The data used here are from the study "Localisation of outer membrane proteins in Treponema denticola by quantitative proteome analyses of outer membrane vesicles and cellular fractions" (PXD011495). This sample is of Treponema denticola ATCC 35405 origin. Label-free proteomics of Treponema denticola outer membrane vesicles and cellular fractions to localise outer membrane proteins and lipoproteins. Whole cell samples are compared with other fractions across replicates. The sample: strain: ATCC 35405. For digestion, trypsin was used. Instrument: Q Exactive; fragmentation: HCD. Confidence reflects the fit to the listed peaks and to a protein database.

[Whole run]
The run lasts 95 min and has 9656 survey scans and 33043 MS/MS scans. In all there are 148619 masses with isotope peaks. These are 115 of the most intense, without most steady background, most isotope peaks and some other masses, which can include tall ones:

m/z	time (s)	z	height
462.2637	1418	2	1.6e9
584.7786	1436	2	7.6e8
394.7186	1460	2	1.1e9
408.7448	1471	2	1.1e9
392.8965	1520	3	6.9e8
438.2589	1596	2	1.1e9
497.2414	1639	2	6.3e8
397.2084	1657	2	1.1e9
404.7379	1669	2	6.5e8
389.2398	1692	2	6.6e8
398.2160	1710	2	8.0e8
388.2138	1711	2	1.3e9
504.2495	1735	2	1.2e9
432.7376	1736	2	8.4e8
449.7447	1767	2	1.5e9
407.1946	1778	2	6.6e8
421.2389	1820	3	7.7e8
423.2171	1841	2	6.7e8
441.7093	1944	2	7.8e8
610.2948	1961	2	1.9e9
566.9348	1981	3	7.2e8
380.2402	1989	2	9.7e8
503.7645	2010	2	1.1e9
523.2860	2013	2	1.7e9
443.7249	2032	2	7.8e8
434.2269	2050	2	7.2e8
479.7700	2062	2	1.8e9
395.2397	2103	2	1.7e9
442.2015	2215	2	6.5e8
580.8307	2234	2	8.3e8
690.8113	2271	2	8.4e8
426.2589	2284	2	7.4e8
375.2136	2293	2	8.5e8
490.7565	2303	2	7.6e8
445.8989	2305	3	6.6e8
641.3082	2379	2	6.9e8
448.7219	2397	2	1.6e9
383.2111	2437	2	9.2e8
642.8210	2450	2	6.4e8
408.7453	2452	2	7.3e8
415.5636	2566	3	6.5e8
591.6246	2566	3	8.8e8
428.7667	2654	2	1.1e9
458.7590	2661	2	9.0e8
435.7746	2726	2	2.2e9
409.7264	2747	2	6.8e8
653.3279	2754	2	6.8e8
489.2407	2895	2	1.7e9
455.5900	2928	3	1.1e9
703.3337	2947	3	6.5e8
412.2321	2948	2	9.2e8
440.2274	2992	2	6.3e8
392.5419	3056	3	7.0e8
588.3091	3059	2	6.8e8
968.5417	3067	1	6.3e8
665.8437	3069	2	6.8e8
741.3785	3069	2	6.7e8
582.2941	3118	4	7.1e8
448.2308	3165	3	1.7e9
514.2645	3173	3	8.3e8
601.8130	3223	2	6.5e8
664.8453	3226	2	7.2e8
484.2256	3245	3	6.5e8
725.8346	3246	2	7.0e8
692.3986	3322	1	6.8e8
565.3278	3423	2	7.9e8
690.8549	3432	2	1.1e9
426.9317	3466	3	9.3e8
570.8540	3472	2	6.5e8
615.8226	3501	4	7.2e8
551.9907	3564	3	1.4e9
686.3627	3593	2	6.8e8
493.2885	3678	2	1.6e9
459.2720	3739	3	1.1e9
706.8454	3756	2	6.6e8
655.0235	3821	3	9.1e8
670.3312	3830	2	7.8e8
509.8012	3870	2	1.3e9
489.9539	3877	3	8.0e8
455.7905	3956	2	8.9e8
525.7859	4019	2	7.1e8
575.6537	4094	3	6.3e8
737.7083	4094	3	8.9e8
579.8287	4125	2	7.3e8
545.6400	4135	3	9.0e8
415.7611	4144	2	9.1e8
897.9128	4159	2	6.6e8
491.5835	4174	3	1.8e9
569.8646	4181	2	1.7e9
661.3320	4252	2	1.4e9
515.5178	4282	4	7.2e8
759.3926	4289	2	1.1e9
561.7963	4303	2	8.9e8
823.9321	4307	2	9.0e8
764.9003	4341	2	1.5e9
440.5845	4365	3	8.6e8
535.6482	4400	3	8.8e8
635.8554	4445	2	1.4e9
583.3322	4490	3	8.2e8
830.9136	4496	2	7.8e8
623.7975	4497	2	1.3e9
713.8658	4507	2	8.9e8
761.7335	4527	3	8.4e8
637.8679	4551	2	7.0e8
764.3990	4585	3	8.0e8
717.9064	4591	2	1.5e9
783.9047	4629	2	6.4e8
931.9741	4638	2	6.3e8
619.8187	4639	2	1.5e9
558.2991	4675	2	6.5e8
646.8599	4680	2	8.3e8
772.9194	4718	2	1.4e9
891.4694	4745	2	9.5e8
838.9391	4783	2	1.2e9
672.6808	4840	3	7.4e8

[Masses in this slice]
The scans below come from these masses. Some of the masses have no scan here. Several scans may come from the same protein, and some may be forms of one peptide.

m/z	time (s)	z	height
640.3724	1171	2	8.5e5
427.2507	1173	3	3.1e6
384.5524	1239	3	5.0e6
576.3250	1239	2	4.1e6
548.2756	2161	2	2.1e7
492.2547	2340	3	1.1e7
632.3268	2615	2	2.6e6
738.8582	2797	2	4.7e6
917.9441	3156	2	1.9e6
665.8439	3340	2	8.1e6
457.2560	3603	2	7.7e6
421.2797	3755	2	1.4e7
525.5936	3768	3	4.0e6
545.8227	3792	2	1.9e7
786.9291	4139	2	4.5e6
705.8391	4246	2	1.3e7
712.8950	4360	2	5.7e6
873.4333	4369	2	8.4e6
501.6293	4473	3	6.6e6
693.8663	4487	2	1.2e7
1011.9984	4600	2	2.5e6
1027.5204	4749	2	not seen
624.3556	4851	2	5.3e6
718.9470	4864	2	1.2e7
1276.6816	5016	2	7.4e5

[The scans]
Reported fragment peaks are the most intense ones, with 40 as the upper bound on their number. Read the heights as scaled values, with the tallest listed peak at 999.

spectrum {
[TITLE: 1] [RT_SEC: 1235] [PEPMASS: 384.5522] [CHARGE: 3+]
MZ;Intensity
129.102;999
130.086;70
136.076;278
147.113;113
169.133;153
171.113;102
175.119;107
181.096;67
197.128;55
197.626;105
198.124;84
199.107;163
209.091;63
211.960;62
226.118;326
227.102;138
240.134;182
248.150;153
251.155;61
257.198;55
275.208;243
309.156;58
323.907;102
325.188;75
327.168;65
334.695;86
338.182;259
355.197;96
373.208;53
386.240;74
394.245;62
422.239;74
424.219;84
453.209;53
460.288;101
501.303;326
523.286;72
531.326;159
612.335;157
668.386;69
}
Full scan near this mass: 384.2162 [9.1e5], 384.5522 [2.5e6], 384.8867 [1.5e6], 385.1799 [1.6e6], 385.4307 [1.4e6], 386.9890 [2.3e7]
Call: TPQPVQPEKK [firm]
Source protein: Uncharacterized protein (TDE_0585, Q73Q59)
Assigned peaks: y1-H2O = 129.10; y4 = 501.30; y2 = 275.21; b2 = 199.11; y5-NH3 = 612.34; y1 = 147.11; a2 = 171.11; internal PEK = 355.20; b4 = 424.22; internal QPV = 325.19; y3-H2O = 386.24; internal PQPV = 422.24; b5 = 523.29; y1-NH3 = 130.09; b2-H2O = 181.10; b3 = 327.17; y4 2+ = 251.16; b3-H2O = 309.16; y2-H2O = 257.20

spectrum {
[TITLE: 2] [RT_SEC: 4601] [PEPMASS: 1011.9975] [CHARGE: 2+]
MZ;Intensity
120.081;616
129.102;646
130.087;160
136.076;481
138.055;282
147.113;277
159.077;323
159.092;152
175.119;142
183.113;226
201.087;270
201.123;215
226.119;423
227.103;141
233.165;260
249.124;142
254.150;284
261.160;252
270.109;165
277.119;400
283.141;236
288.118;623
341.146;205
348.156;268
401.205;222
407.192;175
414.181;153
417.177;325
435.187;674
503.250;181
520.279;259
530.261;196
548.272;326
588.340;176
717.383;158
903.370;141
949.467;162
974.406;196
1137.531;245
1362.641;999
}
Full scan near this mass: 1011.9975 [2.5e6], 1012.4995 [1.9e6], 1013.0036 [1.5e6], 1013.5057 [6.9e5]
Call: ISAEFIPQGMTMEQALEK [firm]
Source protein: Uncharacterized protein (TDE_0585, Q73Q59)
Assigned peaks: y12 = 1362.64; internal SAEF = 435.19; y1-H2O = 129.10; internal SAE = 288.12; F immonium = 120.08; b5 = 548.27; b3-H2O = 254.15; y1 = 147.11; internal AEF = 348.16; a5 = 520.28; y10 = 1137.53; internal PQG = 283.14; b2-H2O = 183.11; b4 = 401.21; b2 = 201.12; b5-H2O = 530.26; y5 = 588.34; internal SAE-H2O = 270.11; y8 = 949.47; y1-NH3 = 130.09; y6 = 717.38; internal PQGM = 414.18

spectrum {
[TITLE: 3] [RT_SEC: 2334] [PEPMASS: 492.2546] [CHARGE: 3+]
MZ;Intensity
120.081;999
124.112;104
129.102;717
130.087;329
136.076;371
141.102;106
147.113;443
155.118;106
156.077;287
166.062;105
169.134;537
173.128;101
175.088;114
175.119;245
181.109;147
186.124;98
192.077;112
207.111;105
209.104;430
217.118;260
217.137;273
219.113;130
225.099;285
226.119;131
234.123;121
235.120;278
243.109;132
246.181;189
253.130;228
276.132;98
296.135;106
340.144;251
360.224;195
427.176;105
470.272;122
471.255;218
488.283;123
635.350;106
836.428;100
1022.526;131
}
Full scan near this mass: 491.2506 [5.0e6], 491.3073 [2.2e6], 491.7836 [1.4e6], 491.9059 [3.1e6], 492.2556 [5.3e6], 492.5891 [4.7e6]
Call: IMAHSVNSFQNVK [firm]
Source protein: Uncharacterized protein (TDE_0585, Q73Q59)
Assigned peaks: F immonium = 120.08; y1-H2O = 129.10; y1 = 147.11; y1-NH3 = 130.09; a2 = 217.14; internal MAH = 340.14; y4-NH3 = 471.26; y3 = 360.22; y2 = 246.18; y9 = 1022.53; y4 = 488.28; y4-H2O = 470.27; y5 = 635.35; internal AHS = 296.14; internal MAHS = 427.18; y7 = 836.43

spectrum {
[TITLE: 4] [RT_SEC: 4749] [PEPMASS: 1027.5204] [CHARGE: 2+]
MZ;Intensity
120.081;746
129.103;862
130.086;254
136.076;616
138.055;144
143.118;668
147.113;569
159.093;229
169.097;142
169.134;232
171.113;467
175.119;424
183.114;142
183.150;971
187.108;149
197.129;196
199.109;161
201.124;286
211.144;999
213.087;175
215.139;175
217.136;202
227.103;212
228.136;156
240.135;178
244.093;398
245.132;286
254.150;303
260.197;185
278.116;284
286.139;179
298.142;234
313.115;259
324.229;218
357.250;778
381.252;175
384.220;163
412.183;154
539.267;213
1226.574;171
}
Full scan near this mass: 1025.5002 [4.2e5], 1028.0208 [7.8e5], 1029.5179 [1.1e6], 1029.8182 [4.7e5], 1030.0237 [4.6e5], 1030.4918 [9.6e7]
Call: GVPLLGQYSEETLQNFMK [tentative]
Source protein: Uncharacterized protein (TDE_0585, Q73Q59), if the peptide is right
Assigned peaks: a2 = 129.10; F immonium = 120.08; Y immonium = 136.08; y1 = 147.11; b3 = 254.15; y1-NH3 = 130.09; internal PLL = 324.23; y4 = 539.27; internal PLLG = 381.25; y10 = 1226.57

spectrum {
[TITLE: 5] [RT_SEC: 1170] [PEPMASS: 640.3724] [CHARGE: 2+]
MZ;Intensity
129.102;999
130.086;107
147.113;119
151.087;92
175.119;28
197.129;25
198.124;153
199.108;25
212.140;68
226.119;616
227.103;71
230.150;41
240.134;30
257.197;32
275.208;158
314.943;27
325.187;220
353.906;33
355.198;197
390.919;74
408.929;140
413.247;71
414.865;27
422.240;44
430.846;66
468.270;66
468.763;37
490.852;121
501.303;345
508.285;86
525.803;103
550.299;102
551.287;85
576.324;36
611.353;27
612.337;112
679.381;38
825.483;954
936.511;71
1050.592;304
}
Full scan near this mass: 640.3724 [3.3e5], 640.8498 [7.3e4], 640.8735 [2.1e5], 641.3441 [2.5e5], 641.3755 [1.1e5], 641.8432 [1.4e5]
Compared with scan 1, this peptide measures about 128.10 Da heavier. Recurring here: scan 1's y1, y2 and y4.
Call: KTPQPVQPEKK [firm]
Source protein: Uncharacterized protein (TDE_0585, Q73Q59)
Assigned peaks: y1-H2O = 129.10; y7 = 825.48; internal PQ = 226.12; y4 = 501.30; y9 = 1050.59; internal QPV = 325.19; internal PEK = 355.20; y2 = 275.21; internal PQ-CO = 198.12; y1 = 147.11; y5-NH3 = 612.34; y1-NH3 = 130.09; y9 2+ = 525.80; internal PQPVQ = 550.30; internal PE = 227.10; y8-NH3 = 936.51; y7 2+ = 413.25; b2-H2O = 212.14; y8-H2O 2+ = 468.27; internal PQPV = 422.24; b2 = 230.15; internal PVQPEK = 679.38; y8-NH3 2+ = 468.76; y10 2+ = 576.32; y2-H2O = 257.20; y5-H2O = 611.35; internal TP = 199.11; internal PV = 197.13

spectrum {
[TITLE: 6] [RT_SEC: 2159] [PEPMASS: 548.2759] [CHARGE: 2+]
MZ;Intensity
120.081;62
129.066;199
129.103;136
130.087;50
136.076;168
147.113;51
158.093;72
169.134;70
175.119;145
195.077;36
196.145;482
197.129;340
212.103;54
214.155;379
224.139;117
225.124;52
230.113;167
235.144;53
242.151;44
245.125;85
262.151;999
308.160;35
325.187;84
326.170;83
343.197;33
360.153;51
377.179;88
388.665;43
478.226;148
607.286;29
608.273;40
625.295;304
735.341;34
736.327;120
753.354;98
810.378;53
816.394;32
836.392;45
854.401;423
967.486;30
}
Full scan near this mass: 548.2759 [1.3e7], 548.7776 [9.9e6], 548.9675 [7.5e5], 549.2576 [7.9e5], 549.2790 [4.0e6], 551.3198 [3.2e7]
Call: QITQFTDSR [firm]
Source protein: Uncharacterized protein (TDE_0585, Q73Q59)
Assigned peaks: y2 = 262.15; y7 = 854.40; a2 = 214.16; y5 = 625.30; internal TQ = 230.11; y4 = 478.23; y1 = 175.12; y6-NH3 = 736.33; b2-H2O = 224.14; y6 = 753.35; y3 = 377.18; y2-NH3 = 245.13; b3-H2O = 325.19; b3-NH3 = 326.17; y1-NH3 = 158.09; F immonium = 120.08; internal TQ-H2O = 212.10; b2-NH3 = 225.12; y3-NH3 = 360.15; y7-H2O = 836.39; b2 = 242.15; y5-NH3 = 608.27; y6-H2O = 735.34; b3 = 343.20; b7-H2O = 816.39; y8 = 967.49; y5-H2O = 607.29

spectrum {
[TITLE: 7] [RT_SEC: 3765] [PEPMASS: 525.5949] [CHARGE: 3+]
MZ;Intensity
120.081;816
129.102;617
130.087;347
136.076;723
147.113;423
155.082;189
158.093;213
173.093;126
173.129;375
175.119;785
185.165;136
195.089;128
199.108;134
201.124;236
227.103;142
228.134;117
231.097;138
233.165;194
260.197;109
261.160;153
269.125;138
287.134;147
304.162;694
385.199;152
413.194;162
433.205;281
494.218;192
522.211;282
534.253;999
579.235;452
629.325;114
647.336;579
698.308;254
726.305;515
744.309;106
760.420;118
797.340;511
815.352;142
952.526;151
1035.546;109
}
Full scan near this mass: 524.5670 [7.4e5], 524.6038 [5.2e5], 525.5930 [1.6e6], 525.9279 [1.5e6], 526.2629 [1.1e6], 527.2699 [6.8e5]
Call: EAMAHGFALLTEER [firm]
Source protein: Galactose/methyl galactoside import ATP-binding protein MglA (mglA, Q73KK2)
Assigned peaks: y4 = 534.25; F immonium = 120.08; y1 = 175.12; y2 = 304.16; y5 = 647.34; b7-H2O = 726.31; b8-H2O = 797.34; b6-H2O = 579.24; b5-H2O = 522.21; y3 = 433.21; y1-NH3 = 158.09; internal AHGF = 413.19; y2-NH3 = 287.13; b8 = 815.35; internal TE = 231.10; internal HG = 195.09; a2 = 173.09; y6 = 760.42; y5-H2O = 629.33; y9 = 1035.55; b7 = 744.31

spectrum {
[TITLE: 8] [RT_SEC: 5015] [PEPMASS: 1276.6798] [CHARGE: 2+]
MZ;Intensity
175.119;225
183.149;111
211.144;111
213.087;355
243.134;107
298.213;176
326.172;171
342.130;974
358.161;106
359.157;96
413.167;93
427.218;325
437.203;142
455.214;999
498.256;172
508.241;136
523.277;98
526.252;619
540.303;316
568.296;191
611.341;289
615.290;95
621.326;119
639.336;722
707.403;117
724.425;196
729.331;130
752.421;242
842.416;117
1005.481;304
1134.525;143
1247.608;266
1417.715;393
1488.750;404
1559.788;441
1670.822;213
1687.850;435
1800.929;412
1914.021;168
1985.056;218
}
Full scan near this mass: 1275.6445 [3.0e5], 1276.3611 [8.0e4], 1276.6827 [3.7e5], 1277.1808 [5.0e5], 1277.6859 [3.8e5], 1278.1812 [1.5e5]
Call: LPDEIALLQAAGILEYLNNYYR [firm]
Source protein: Uncharacterized protein (TDE_0585, Q73Q59)
Assigned peaks: b4 = 455.21; internal PDE = 342.13; b6 = 639.34; internal PDEIA = 526.25; y13 = 1559.79; y14 = 1687.85; y15 = 1800.93; y12 = 1488.75; y11 = 1417.72; internal PD = 213.09; a4 = 427.22; a5 = 540.30; y7 = 1005.48; a6 = 611.34; y9 = 1247.61; b7 = 752.42; y1 = 175.12; y17 = 1985.06; y14-NH3 = 1670.82; a7 = 724.43; b5 = 568.30; internal IAL = 298.21; b3 = 326.17; y16 = 1914.02; y8 = 1134.53; b4-H2O = 437.20; y5 = 729.33; b6-H2O = 621.33; y6 = 842.42; b2 = 211.14; a2 = 183.15; internal EI = 243.13; internal DEI = 358.16; y4 = 615.29

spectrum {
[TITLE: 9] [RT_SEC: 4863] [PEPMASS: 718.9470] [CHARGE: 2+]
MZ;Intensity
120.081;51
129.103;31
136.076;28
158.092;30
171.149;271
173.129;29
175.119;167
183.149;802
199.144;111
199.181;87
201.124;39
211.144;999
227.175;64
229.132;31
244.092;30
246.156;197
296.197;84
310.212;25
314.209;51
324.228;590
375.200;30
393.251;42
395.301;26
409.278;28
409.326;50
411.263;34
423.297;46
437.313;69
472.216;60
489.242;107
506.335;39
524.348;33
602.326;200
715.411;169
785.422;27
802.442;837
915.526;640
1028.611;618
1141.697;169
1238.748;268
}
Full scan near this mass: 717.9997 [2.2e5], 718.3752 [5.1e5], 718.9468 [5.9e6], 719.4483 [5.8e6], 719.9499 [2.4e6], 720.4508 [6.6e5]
Call: VVPLLISLINEAR [firm]
Source protein: Uncharacterized protein (TDE_0585, Q73Q59)
Assigned peaks: internal PL = 211.14; y7 = 802.44; internal PL-CO = 183.15; y8 = 915.53; y9 = 1028.61; internal PLL = 324.23; a2 = 171.15; y11 = 1238.75; y5 = 602.33; y2 = 246.16; y10 = 1141.70; y6 = 715.41; y1 = 175.12; b2 = 199.14; y4 = 489.24; internal LL-CO = 199.18; b3 = 296.20; internal PLLI = 437.31; internal LL = 227.18; y4-NH3 = 472.22; internal LIS = 314.21; internal VPLL = 423.30; internal IS = 201.12; internal PLLIS = 524.35; y2-NH3 = 229.13; internal NE = 244.09; y3 = 375.20; y1-NH3 = 158.09; internal IS-CO = 173.13; b4 = 409.28; y7-NH3 = 785.42; internal VPL = 310.21

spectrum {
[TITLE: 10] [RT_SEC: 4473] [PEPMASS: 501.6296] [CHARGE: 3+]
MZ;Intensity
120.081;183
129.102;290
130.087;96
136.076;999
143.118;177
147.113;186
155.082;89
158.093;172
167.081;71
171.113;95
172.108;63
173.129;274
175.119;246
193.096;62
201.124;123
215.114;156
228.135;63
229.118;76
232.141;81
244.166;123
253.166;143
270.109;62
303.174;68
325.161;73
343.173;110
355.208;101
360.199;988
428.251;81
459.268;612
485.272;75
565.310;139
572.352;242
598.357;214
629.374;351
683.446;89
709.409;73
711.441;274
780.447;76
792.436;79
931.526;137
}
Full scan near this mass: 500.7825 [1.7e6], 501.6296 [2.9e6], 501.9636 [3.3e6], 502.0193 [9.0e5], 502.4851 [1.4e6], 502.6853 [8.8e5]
Call: KGEILGLYGLVGAGR [firm]
Source protein: Galactose/methyl galactoside import ATP-binding protein MglA (mglA, Q73KK2)
Assigned peaks: Y immonium = 136.08; y4 = 360.20; y5 = 459.27; y7 = 629.37; b7 = 711.44; y1 = 175.12; y6 = 572.35; b6 = 598.36; internal LG-CO = 143.12; y1-NH3 = 158.09; y2-NH3 = 215.11; b9 = 931.53; y4-NH3 = 343.17; internal LG = 171.11; a7 = 683.45; b4 = 428.25; y2 = 232.14; y8 = 792.44; internal VGA = 228.14

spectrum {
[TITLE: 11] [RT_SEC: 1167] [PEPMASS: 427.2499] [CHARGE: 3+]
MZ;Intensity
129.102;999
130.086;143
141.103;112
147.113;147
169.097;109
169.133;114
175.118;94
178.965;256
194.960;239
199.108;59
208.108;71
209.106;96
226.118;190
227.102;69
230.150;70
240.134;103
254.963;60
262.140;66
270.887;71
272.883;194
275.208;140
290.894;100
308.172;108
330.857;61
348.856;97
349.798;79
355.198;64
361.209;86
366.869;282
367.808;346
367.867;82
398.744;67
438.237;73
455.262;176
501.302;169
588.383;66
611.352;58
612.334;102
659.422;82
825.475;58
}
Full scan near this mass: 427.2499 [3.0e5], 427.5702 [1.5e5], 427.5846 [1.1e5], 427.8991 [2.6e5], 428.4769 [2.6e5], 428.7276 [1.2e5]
The same neutral mass as scan 5, in a different charge state and at about the same time. The peaks in common include scan 5's b2, y1, y2, y4 and y7.
Call: KTPQPVQPEKK [firm]
Source protein: Uncharacterized protein (TDE_0585, Q73Q59)
Assigned peaks: y1-H2O = 129.10; b4 = 455.26; y4 = 501.30; y1 = 147.11; y1-NH3 = 130.09; y2 = 275.21; y5-NH3 = 612.33; b4-NH3 = 438.24; b2 = 230.15; internal PEK = 355.20; y5-H2O = 611.35; y7 = 825.48

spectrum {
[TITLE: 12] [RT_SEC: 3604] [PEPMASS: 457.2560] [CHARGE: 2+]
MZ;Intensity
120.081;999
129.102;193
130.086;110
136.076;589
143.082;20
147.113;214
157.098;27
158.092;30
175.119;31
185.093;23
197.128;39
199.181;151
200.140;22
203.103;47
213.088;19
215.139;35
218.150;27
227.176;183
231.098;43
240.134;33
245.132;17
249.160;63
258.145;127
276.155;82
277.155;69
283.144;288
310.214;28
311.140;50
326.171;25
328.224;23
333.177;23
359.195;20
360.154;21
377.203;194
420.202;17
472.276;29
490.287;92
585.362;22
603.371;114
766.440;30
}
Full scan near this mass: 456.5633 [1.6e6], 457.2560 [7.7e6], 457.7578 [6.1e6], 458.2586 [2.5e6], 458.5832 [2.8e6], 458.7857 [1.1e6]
Call: FYLLTEK [firm]
Source protein: Uncharacterized protein (TDE_0585, Q73Q59)
Assigned peaks: F immonium = 120.08; Y immonium = 136.08; a2 = 283.14; y1 = 147.11; y3 = 377.20; y1-H2O = 129.10; internal LL = 227.18; internal LL-CO = 199.18; y2-H2O = 258.15; y5 = 603.37; y1-NH3 = 130.09; y4 = 490.29; y2 = 276.16; internal YL = 277.16; internal YL-CO = 249.16; b2 = 311.14; internal TE-CO = 203.10; internal TE = 231.10; internal LT-H2O = 197.13; internal LT = 215.14; y6 = 766.44; y4-H2O = 472.28; internal LLT-H2O = 310.21; internal LLT = 328.22; y5-H2O = 585.36; y3-H2O = 359.20; internal TE-H2O = 213.09

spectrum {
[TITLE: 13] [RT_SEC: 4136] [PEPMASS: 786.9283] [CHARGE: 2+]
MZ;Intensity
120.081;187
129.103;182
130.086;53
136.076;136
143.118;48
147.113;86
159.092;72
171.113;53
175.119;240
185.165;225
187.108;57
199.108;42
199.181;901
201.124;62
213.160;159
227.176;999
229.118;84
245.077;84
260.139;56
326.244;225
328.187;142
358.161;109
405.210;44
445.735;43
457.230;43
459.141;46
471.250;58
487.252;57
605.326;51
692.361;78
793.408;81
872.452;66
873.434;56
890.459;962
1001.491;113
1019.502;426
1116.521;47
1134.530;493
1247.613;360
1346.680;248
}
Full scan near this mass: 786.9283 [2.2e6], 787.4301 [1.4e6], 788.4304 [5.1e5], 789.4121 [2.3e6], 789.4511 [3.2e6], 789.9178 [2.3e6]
Call: LIVLDEPTSSLTER [firm]
Source protein: Galactose/methyl galactoside import ATP-binding protein MglA (mglA, Q73KK2)
Assigned peaks: b2 = 227.18; y8 = 890.46; a2 = 199.18; y10 = 1134.53; y9 = 1019.50; y11 = 1247.61; y12 = 1346.68; y1 = 175.12; internal IV-CO = 185.17; b3 = 326.24; internal IV = 213.16; internal VLD = 328.19; y9-H2O = 1001.49; internal LDE = 358.16; internal DE = 245.08; internal LD = 229.12; y7 = 793.41; y6 = 692.36; y8-H2O = 872.45; internal SL = 201.12; y8-NH3 = 873.43; internal PT-CO = 171.11; y5 = 605.33; y10-H2O = 1116.52; y3 = 405.21; y8 2+ = 445.74; internal VLDE = 457.23; internal PT = 199.11

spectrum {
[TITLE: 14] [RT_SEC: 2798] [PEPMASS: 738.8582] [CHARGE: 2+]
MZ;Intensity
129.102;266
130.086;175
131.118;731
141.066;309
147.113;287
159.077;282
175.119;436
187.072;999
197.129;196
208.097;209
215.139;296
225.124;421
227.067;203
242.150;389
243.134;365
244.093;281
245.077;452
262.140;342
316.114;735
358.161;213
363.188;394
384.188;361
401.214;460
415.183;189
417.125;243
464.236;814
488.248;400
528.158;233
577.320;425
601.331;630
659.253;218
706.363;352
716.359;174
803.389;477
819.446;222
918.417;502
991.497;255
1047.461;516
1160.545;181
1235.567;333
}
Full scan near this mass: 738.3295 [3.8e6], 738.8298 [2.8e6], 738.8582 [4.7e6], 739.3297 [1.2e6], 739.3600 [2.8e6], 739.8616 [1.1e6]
Call: IQDEGDIEITTDK [firm]
Source protein: Uncharacterized protein (TDE_0585, Q73Q59)
Assigned peaks: y4 = 464.24; y5 = 577.32; b2-NH3 = 225.12; y3 = 363.19; b2 = 242.15; y6 = 706.36; y2 = 262.14; y11 = 1235.57; y1 = 147.11; y1-H2O = 129.10; y9 = 991.50; internal DEGD = 417.13; y7 = 819.45; internal DIE = 358.16; internal EGDI = 415.18; y1-NH3 = 130.09
Looks chimeric with: ADELEDSDLSPER (2+), giving y1 = 175.12; b2 = 187.07; b3 = 316.11; y3 = 401.21; y4 = 488.25; y5 = 601.33; y6 = 716.36; y7 = 803.39; y8 = 918.42; y9 = 1047.46; y10 = 1160.55

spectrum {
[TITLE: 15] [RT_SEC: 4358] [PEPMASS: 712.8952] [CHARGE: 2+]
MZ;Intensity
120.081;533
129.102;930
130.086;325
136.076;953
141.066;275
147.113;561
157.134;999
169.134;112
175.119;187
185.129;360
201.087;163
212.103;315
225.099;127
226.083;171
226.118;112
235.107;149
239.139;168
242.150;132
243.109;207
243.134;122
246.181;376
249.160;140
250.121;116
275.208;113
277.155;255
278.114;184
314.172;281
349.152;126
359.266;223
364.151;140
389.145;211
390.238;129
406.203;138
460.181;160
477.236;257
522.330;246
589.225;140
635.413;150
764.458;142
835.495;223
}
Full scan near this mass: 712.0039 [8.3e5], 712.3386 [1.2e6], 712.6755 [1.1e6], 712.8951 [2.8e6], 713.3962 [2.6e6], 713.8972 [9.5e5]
Call: ALQNYAELYIVK [firm]
Source protein: Uncharacterized protein (TDE_0585, Q73Q59)
Assigned peaks: a2 = 157.13; Y immonium = 136.08; y1-H2O = 129.10; y1 = 147.11; y2 = 246.18; b2 = 185.13; y1-NH3 = 130.09; internal AEL = 314.17; internal YAEL = 477.24; internal LY = 277.16; y4 = 522.33; y3 = 359.27; y7 = 835.50; internal QN = 243.11; internal NY = 278.11; internal AE = 201.09; y5 = 635.41; internal YA = 235.11; y6 = 764.46; internal LY-CO = 249.16; internal YAE = 364.15; internal LQ = 242.15; internal LYI = 390.24; internal NYA = 349.15; internal EL = 243.13; internal NY-CO = 250.12

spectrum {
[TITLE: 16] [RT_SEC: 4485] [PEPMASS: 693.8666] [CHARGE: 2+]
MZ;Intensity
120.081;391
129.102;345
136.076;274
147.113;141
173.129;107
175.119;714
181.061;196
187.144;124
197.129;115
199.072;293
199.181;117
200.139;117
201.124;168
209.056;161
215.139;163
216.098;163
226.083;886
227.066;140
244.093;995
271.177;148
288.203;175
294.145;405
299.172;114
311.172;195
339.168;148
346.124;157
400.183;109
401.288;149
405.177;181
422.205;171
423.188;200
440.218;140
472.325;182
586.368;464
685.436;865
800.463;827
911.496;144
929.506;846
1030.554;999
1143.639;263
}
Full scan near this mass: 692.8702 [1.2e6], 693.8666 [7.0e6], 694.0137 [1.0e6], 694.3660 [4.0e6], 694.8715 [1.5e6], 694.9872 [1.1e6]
Call: ENLTEDVNALIR [firm]
Source protein: Uncharacterized protein (TDE_0585, Q73Q59)
Assigned peaks: y9 = 1030.55; b2 = 244.09; b2-H2O = 226.08; y6 = 685.44; y8 = 929.51; y7 = 800.46; y1 = 175.12; y5 = 586.37; y10 = 1143.64; y4 = 472.33; y2 = 288.20; a2 = 216.10; internal LT = 215.14; internal TED = 346.12; y3 = 401.29; b3-H2O = 339.17; y2-NH3 = 271.18; y8-H2O = 911.50; b4-H2O = 440.22; b2-NH3 = 227.07; internal LT-CO = 187.14; internal LT-H2O = 197.13; internal NAL = 299.17; internal DVNA = 400.18

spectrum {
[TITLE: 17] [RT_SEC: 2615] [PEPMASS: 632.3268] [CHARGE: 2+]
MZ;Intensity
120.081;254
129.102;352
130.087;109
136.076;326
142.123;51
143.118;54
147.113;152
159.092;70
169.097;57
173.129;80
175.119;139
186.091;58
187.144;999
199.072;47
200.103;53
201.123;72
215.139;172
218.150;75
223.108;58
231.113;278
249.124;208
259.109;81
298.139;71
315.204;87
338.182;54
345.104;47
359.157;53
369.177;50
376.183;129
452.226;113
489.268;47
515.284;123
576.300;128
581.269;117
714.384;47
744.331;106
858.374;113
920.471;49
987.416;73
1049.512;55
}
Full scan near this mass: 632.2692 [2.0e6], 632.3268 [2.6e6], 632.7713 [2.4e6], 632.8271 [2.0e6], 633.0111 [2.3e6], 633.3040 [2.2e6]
Call: TIESGSISINDK [firm]
Source protein: Galactose/methyl galactoside import ATP-binding protein MglA (mglA, Q73KK2)
Assigned peaks: a2 = 187.14; y1-H2O = 129.10; b2 = 215.14; y1 = 147.11; y3 = 376.18; y5 = 576.30; y9-NH3 2+ = 452.23; y1-NH3 = 130.09; y10 = 1049.51; y3-NH3 = 359.16; y9 = 920.47; y4 = 489.27

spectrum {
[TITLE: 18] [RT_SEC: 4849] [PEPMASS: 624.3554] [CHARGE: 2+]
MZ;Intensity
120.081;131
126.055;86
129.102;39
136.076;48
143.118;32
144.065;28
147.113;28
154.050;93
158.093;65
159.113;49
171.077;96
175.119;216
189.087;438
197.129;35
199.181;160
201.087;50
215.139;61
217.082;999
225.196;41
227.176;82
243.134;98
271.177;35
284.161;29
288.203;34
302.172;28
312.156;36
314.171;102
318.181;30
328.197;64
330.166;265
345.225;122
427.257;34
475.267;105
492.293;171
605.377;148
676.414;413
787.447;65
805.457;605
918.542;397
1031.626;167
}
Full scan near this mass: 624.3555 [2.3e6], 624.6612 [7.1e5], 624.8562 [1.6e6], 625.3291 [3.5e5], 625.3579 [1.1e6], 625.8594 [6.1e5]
Call: SELLEALFGIR [firm]
Source protein: Galactose/methyl galactoside import ATP-binding protein MglA (mglA, Q73KK2)
Assigned peaks: b2 = 217.08; y7 = 805.46; a2 = 189.09; y6 = 676.41; y8 = 918.54; b3 = 330.17; y1 = 175.12; y4 = 492.29; y9 = 1031.63; internal LL-CO = 199.18; y5 = 605.38; F immonium = 120.08; y3 = 345.23; y4-NH3 = 475.27; internal LEA = 314.17; internal EL = 243.13; internal LL = 227.18; y1-NH3 = 158.09; y7-H2O = 787.45; y3-NH3 = 328.20; internal EL-CO = 215.14; internal EA = 201.09; b3-H2O = 312.16; y2-NH3 = 271.18; y2 = 288.20; internal LLEA = 427.26; internal LFG = 318.18; a3 = 302.17

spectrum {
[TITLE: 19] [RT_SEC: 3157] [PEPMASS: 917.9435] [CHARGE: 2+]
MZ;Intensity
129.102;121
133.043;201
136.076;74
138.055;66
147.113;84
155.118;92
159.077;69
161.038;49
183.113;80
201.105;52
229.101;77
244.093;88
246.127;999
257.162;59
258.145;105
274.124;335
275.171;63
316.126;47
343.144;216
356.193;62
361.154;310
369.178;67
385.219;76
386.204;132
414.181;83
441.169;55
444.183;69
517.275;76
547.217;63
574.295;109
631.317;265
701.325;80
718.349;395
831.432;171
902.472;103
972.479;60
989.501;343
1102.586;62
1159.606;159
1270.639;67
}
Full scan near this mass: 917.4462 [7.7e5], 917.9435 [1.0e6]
Call: C[Carbamidomethyl]LSADQGISALSGGNQQK selected as M+1 [firm]
Source protein: Galactose/methyl galactoside import ATP-binding protein MglA (mglA, Q73KK2)
Assigned peaks: a2 = 246.13; y7 = 718.35; y10 = 989.50; b2 = 274.12; b3 = 361.15; y6 = 631.32; b3-H2O = 343.14; a1 = 133.04; y8 = 831.43; y12 = 1159.61; y3-NH3 = 386.20; y1-H2O = 129.10; y5 = 574.30; y2-NH3 = 258.15; y9 = 902.47; internal DQ = 244.09; y1 = 147.11; b4-H2O = 414.18; y7-NH3 = 701.33; y3-H2O = 385.22; y4 = 517.28; internal SA = 159.08; y13-NH3 = 1270.64; y2 = 275.17; b5 = 547.22; y11 = 1102.59; y10-NH3 = 972.48; y2-H2O = 257.16; internal SGGN = 316.13

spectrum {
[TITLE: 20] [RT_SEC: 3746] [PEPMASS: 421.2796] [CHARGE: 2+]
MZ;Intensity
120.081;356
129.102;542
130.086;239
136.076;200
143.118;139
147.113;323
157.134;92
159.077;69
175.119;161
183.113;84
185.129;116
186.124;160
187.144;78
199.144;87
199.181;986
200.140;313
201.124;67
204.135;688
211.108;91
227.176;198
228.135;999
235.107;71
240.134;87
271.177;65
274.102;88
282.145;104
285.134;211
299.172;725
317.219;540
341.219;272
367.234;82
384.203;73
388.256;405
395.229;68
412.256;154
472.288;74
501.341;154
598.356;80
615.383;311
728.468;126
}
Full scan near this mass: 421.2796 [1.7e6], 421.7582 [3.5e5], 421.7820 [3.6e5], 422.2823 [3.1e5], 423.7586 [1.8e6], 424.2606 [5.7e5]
Call: LLNLALGK [firm]
Source protein: Uncharacterized protein (TDE_0585, Q73Q59)
Assigned peaks: internal LN = 228.14; a2 = 199.18; internal NLA = 299.17; y2 = 204.14; y1-H2O = 129.10; y3 = 317.22; y4 = 388.26; y1 = 147.11; internal LN-CO = 200.14; y6 = 615.38; b3 = 341.22; y1-NH3 = 130.09; b2 = 227.18; y2-H2O = 186.12; y5 = 501.34; internal LNLA = 412.26; y7 = 728.47; internal LA = 185.13; internal LA-CO = 157.13; y6-NH3 = 598.36

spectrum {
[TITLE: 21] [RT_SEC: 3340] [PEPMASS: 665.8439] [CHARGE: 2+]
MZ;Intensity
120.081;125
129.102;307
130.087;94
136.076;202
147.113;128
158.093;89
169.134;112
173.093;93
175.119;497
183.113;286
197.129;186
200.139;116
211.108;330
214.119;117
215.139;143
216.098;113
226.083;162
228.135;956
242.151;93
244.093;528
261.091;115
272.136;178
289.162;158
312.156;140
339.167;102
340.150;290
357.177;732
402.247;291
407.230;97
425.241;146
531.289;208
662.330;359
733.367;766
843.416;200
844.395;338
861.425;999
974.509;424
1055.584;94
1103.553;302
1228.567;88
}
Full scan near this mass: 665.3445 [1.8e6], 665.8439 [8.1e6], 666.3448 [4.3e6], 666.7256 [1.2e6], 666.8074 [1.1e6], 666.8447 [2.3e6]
Call: LNEIQAMEINR [firm]
Source protein: Uncharacterized protein (TDE_0585, Q73Q59)
Assigned peaks: y7 = 861.43; b2 = 228.14; y6 = 733.37; b3 = 357.18; internal NE = 244.09; y1 = 175.12; y8 = 974.51; y5 = 662.33; y7-NH3 = 844.40; b2-NH3 = 211.11; y9 = 1103.55; y3 = 402.25; b3-NH3 = 340.15; y4 = 531.29; y7-H2O = 843.42; y2-NH3 = 272.14; internal NE-H2O = 226.08; y2 = 289.16; a2 = 200.14; internal ME = 261.09; internal NE-CO = 216.10; b3-H2O = 339.17; internal IQ = 242.15; y1-NH3 = 158.09

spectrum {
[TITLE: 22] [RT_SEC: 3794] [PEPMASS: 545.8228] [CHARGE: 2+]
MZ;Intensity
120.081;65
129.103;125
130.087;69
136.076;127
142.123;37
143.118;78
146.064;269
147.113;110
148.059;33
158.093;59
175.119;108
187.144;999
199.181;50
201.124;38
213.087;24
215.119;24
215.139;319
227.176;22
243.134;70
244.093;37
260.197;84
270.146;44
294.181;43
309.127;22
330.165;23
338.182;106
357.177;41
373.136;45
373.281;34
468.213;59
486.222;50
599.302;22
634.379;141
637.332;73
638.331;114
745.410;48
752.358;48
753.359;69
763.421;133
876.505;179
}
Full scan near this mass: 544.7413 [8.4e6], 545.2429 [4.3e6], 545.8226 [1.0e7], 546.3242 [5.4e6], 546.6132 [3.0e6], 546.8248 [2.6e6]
Call: TLLESSSLLK [firm]
Source protein: Uncharacterized protein (TDE_0585, Q73Q59)
Assigned peaks: a2 = 187.14; b2 = 215.14; y8 = 876.51; y6 = 634.38; y7 = 763.42; y1-H2O = 129.10; y1 = 147.11; y2 = 260.20; internal LE = 243.13; y1-NH3 = 130.09; internal LL-CO = 199.18; y7-H2O = 745.41; internal SL = 201.12; y3 = 373.28; internal LES = 330.17; internal LL = 227.18

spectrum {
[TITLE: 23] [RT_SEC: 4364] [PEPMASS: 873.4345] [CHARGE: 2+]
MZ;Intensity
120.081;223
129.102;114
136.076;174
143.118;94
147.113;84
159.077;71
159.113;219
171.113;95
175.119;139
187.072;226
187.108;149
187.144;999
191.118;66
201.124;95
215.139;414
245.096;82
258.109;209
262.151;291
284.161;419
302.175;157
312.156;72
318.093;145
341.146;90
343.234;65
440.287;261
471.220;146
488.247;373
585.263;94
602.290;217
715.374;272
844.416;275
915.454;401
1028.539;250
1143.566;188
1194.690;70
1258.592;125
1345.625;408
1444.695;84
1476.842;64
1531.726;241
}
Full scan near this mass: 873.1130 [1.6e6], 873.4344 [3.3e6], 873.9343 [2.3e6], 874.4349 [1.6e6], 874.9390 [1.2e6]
Call: TISVSDDLAELNPESR [firm]
Source protein: Uncharacterized protein (TDE_0585, Q73Q59)
Assigned peaks: a2 = 187.14; b3-H2O = 284.16; b2 = 215.14; y12 = 1345.63; y8 = 915.45; y4 = 488.25; y2 = 262.15; y7 = 844.42; y6 = 715.37; y9 = 1028.54; y14 = 1531.73; internal SV-CO = 159.11; y5 = 602.29; y10 = 1143.57; b3 = 302.18; internal SV = 187.11; y4-NH3 = 471.22; internal SDD = 318.09; y1 = 175.12; internal IS = 201.12; y5-NH3 = 585.26; internal NPE = 341.15; y13 = 1444.70

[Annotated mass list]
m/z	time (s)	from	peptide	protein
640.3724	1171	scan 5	KTPQPVQPEKK	Uncharacterized protein (Q73Q59)
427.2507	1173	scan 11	KTPQPVQPEKK	Uncharacterized protein (Q73Q59)
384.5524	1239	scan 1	TPQPVQPEKK	Uncharacterized protein (Q73Q59)
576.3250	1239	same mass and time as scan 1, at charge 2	TPQPVQPEKK	Uncharacterized protein (Q73Q59)
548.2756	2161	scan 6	QITQFTDSR	Uncharacterized protein (Q73Q59)
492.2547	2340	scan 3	IMAHSVNSFQNVK	Uncharacterized protein (Q73Q59)
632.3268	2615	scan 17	TIESGSISINDK	mglA
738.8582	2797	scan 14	IQDEGDIEITTDK	Uncharacterized protein (Q73Q59)
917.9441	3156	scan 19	C[Carbamidomethyl]LSADQGISALSGGNQQK selected as M+1	mglA
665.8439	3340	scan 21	LNEIQAMEINR	Uncharacterized protein (Q73Q59)
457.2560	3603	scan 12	FYLLTEK	Uncharacterized protein (Q73Q59)
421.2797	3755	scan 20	LLNLALGK	Uncharacterized protein (Q73Q59)
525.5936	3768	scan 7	EAMAHGFALLTEER	mglA
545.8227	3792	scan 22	TLLESSSLLK	Uncharacterized protein (Q73Q59)
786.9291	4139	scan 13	LIVLDEPTSSLTER	mglA
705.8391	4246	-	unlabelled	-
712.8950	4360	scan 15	ALQNYAELYIVK	Uncharacterized protein (Q73Q59)
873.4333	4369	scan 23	TISVSDDLAELNPESR	Uncharacterized protein (Q73Q59)
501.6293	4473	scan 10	KGEILGLYGLVGAGR	mglA
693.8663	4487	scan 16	ENLTEDVNALIR	Uncharacterized protein (Q73Q59)
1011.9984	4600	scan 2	ISAEFIPQGMTMEQALEK	Uncharacterized protein (Q73Q59)
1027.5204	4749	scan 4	GVPLLGQYSEETLQNFMK (uncertain)	Uncharacterized protein (Q73Q59), if the peptide is right
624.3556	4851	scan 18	SELLEALFGIR	mglA
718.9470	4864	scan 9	VVPLLISLINEAR	Uncharacterized protein (Q73Q59)
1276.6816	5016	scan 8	LPDEIALLQAAGILEYLNNYYR	Uncharacterized protein (Q73Q59)

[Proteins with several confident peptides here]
- Scans 1, 2, 3, 5, 6, 8, 9, 11, 12, 14, 15, 16, 20, 21, 22 and 23: 15 peptides of Uncharacterized protein (TDE_0585, Q73Q59). These scans cover residues 69-81, 129-144, 172-179, 215-227, 254-275, 306-314, 357-376, 439-449, 499-509, 527-544, 559-570, 596-605 and 611-622 of its 628 residues. Scan 4 may belong here too.
- Scans 7, 10, 13, 17, 18 and 19: 6 peptides of Galactose/methyl galactoside import ATP-binding protein MglA (mglA, Q73KK2). These scans cover residues 162-175, 280-317, 326-339 and 388-405 of its 497 residues.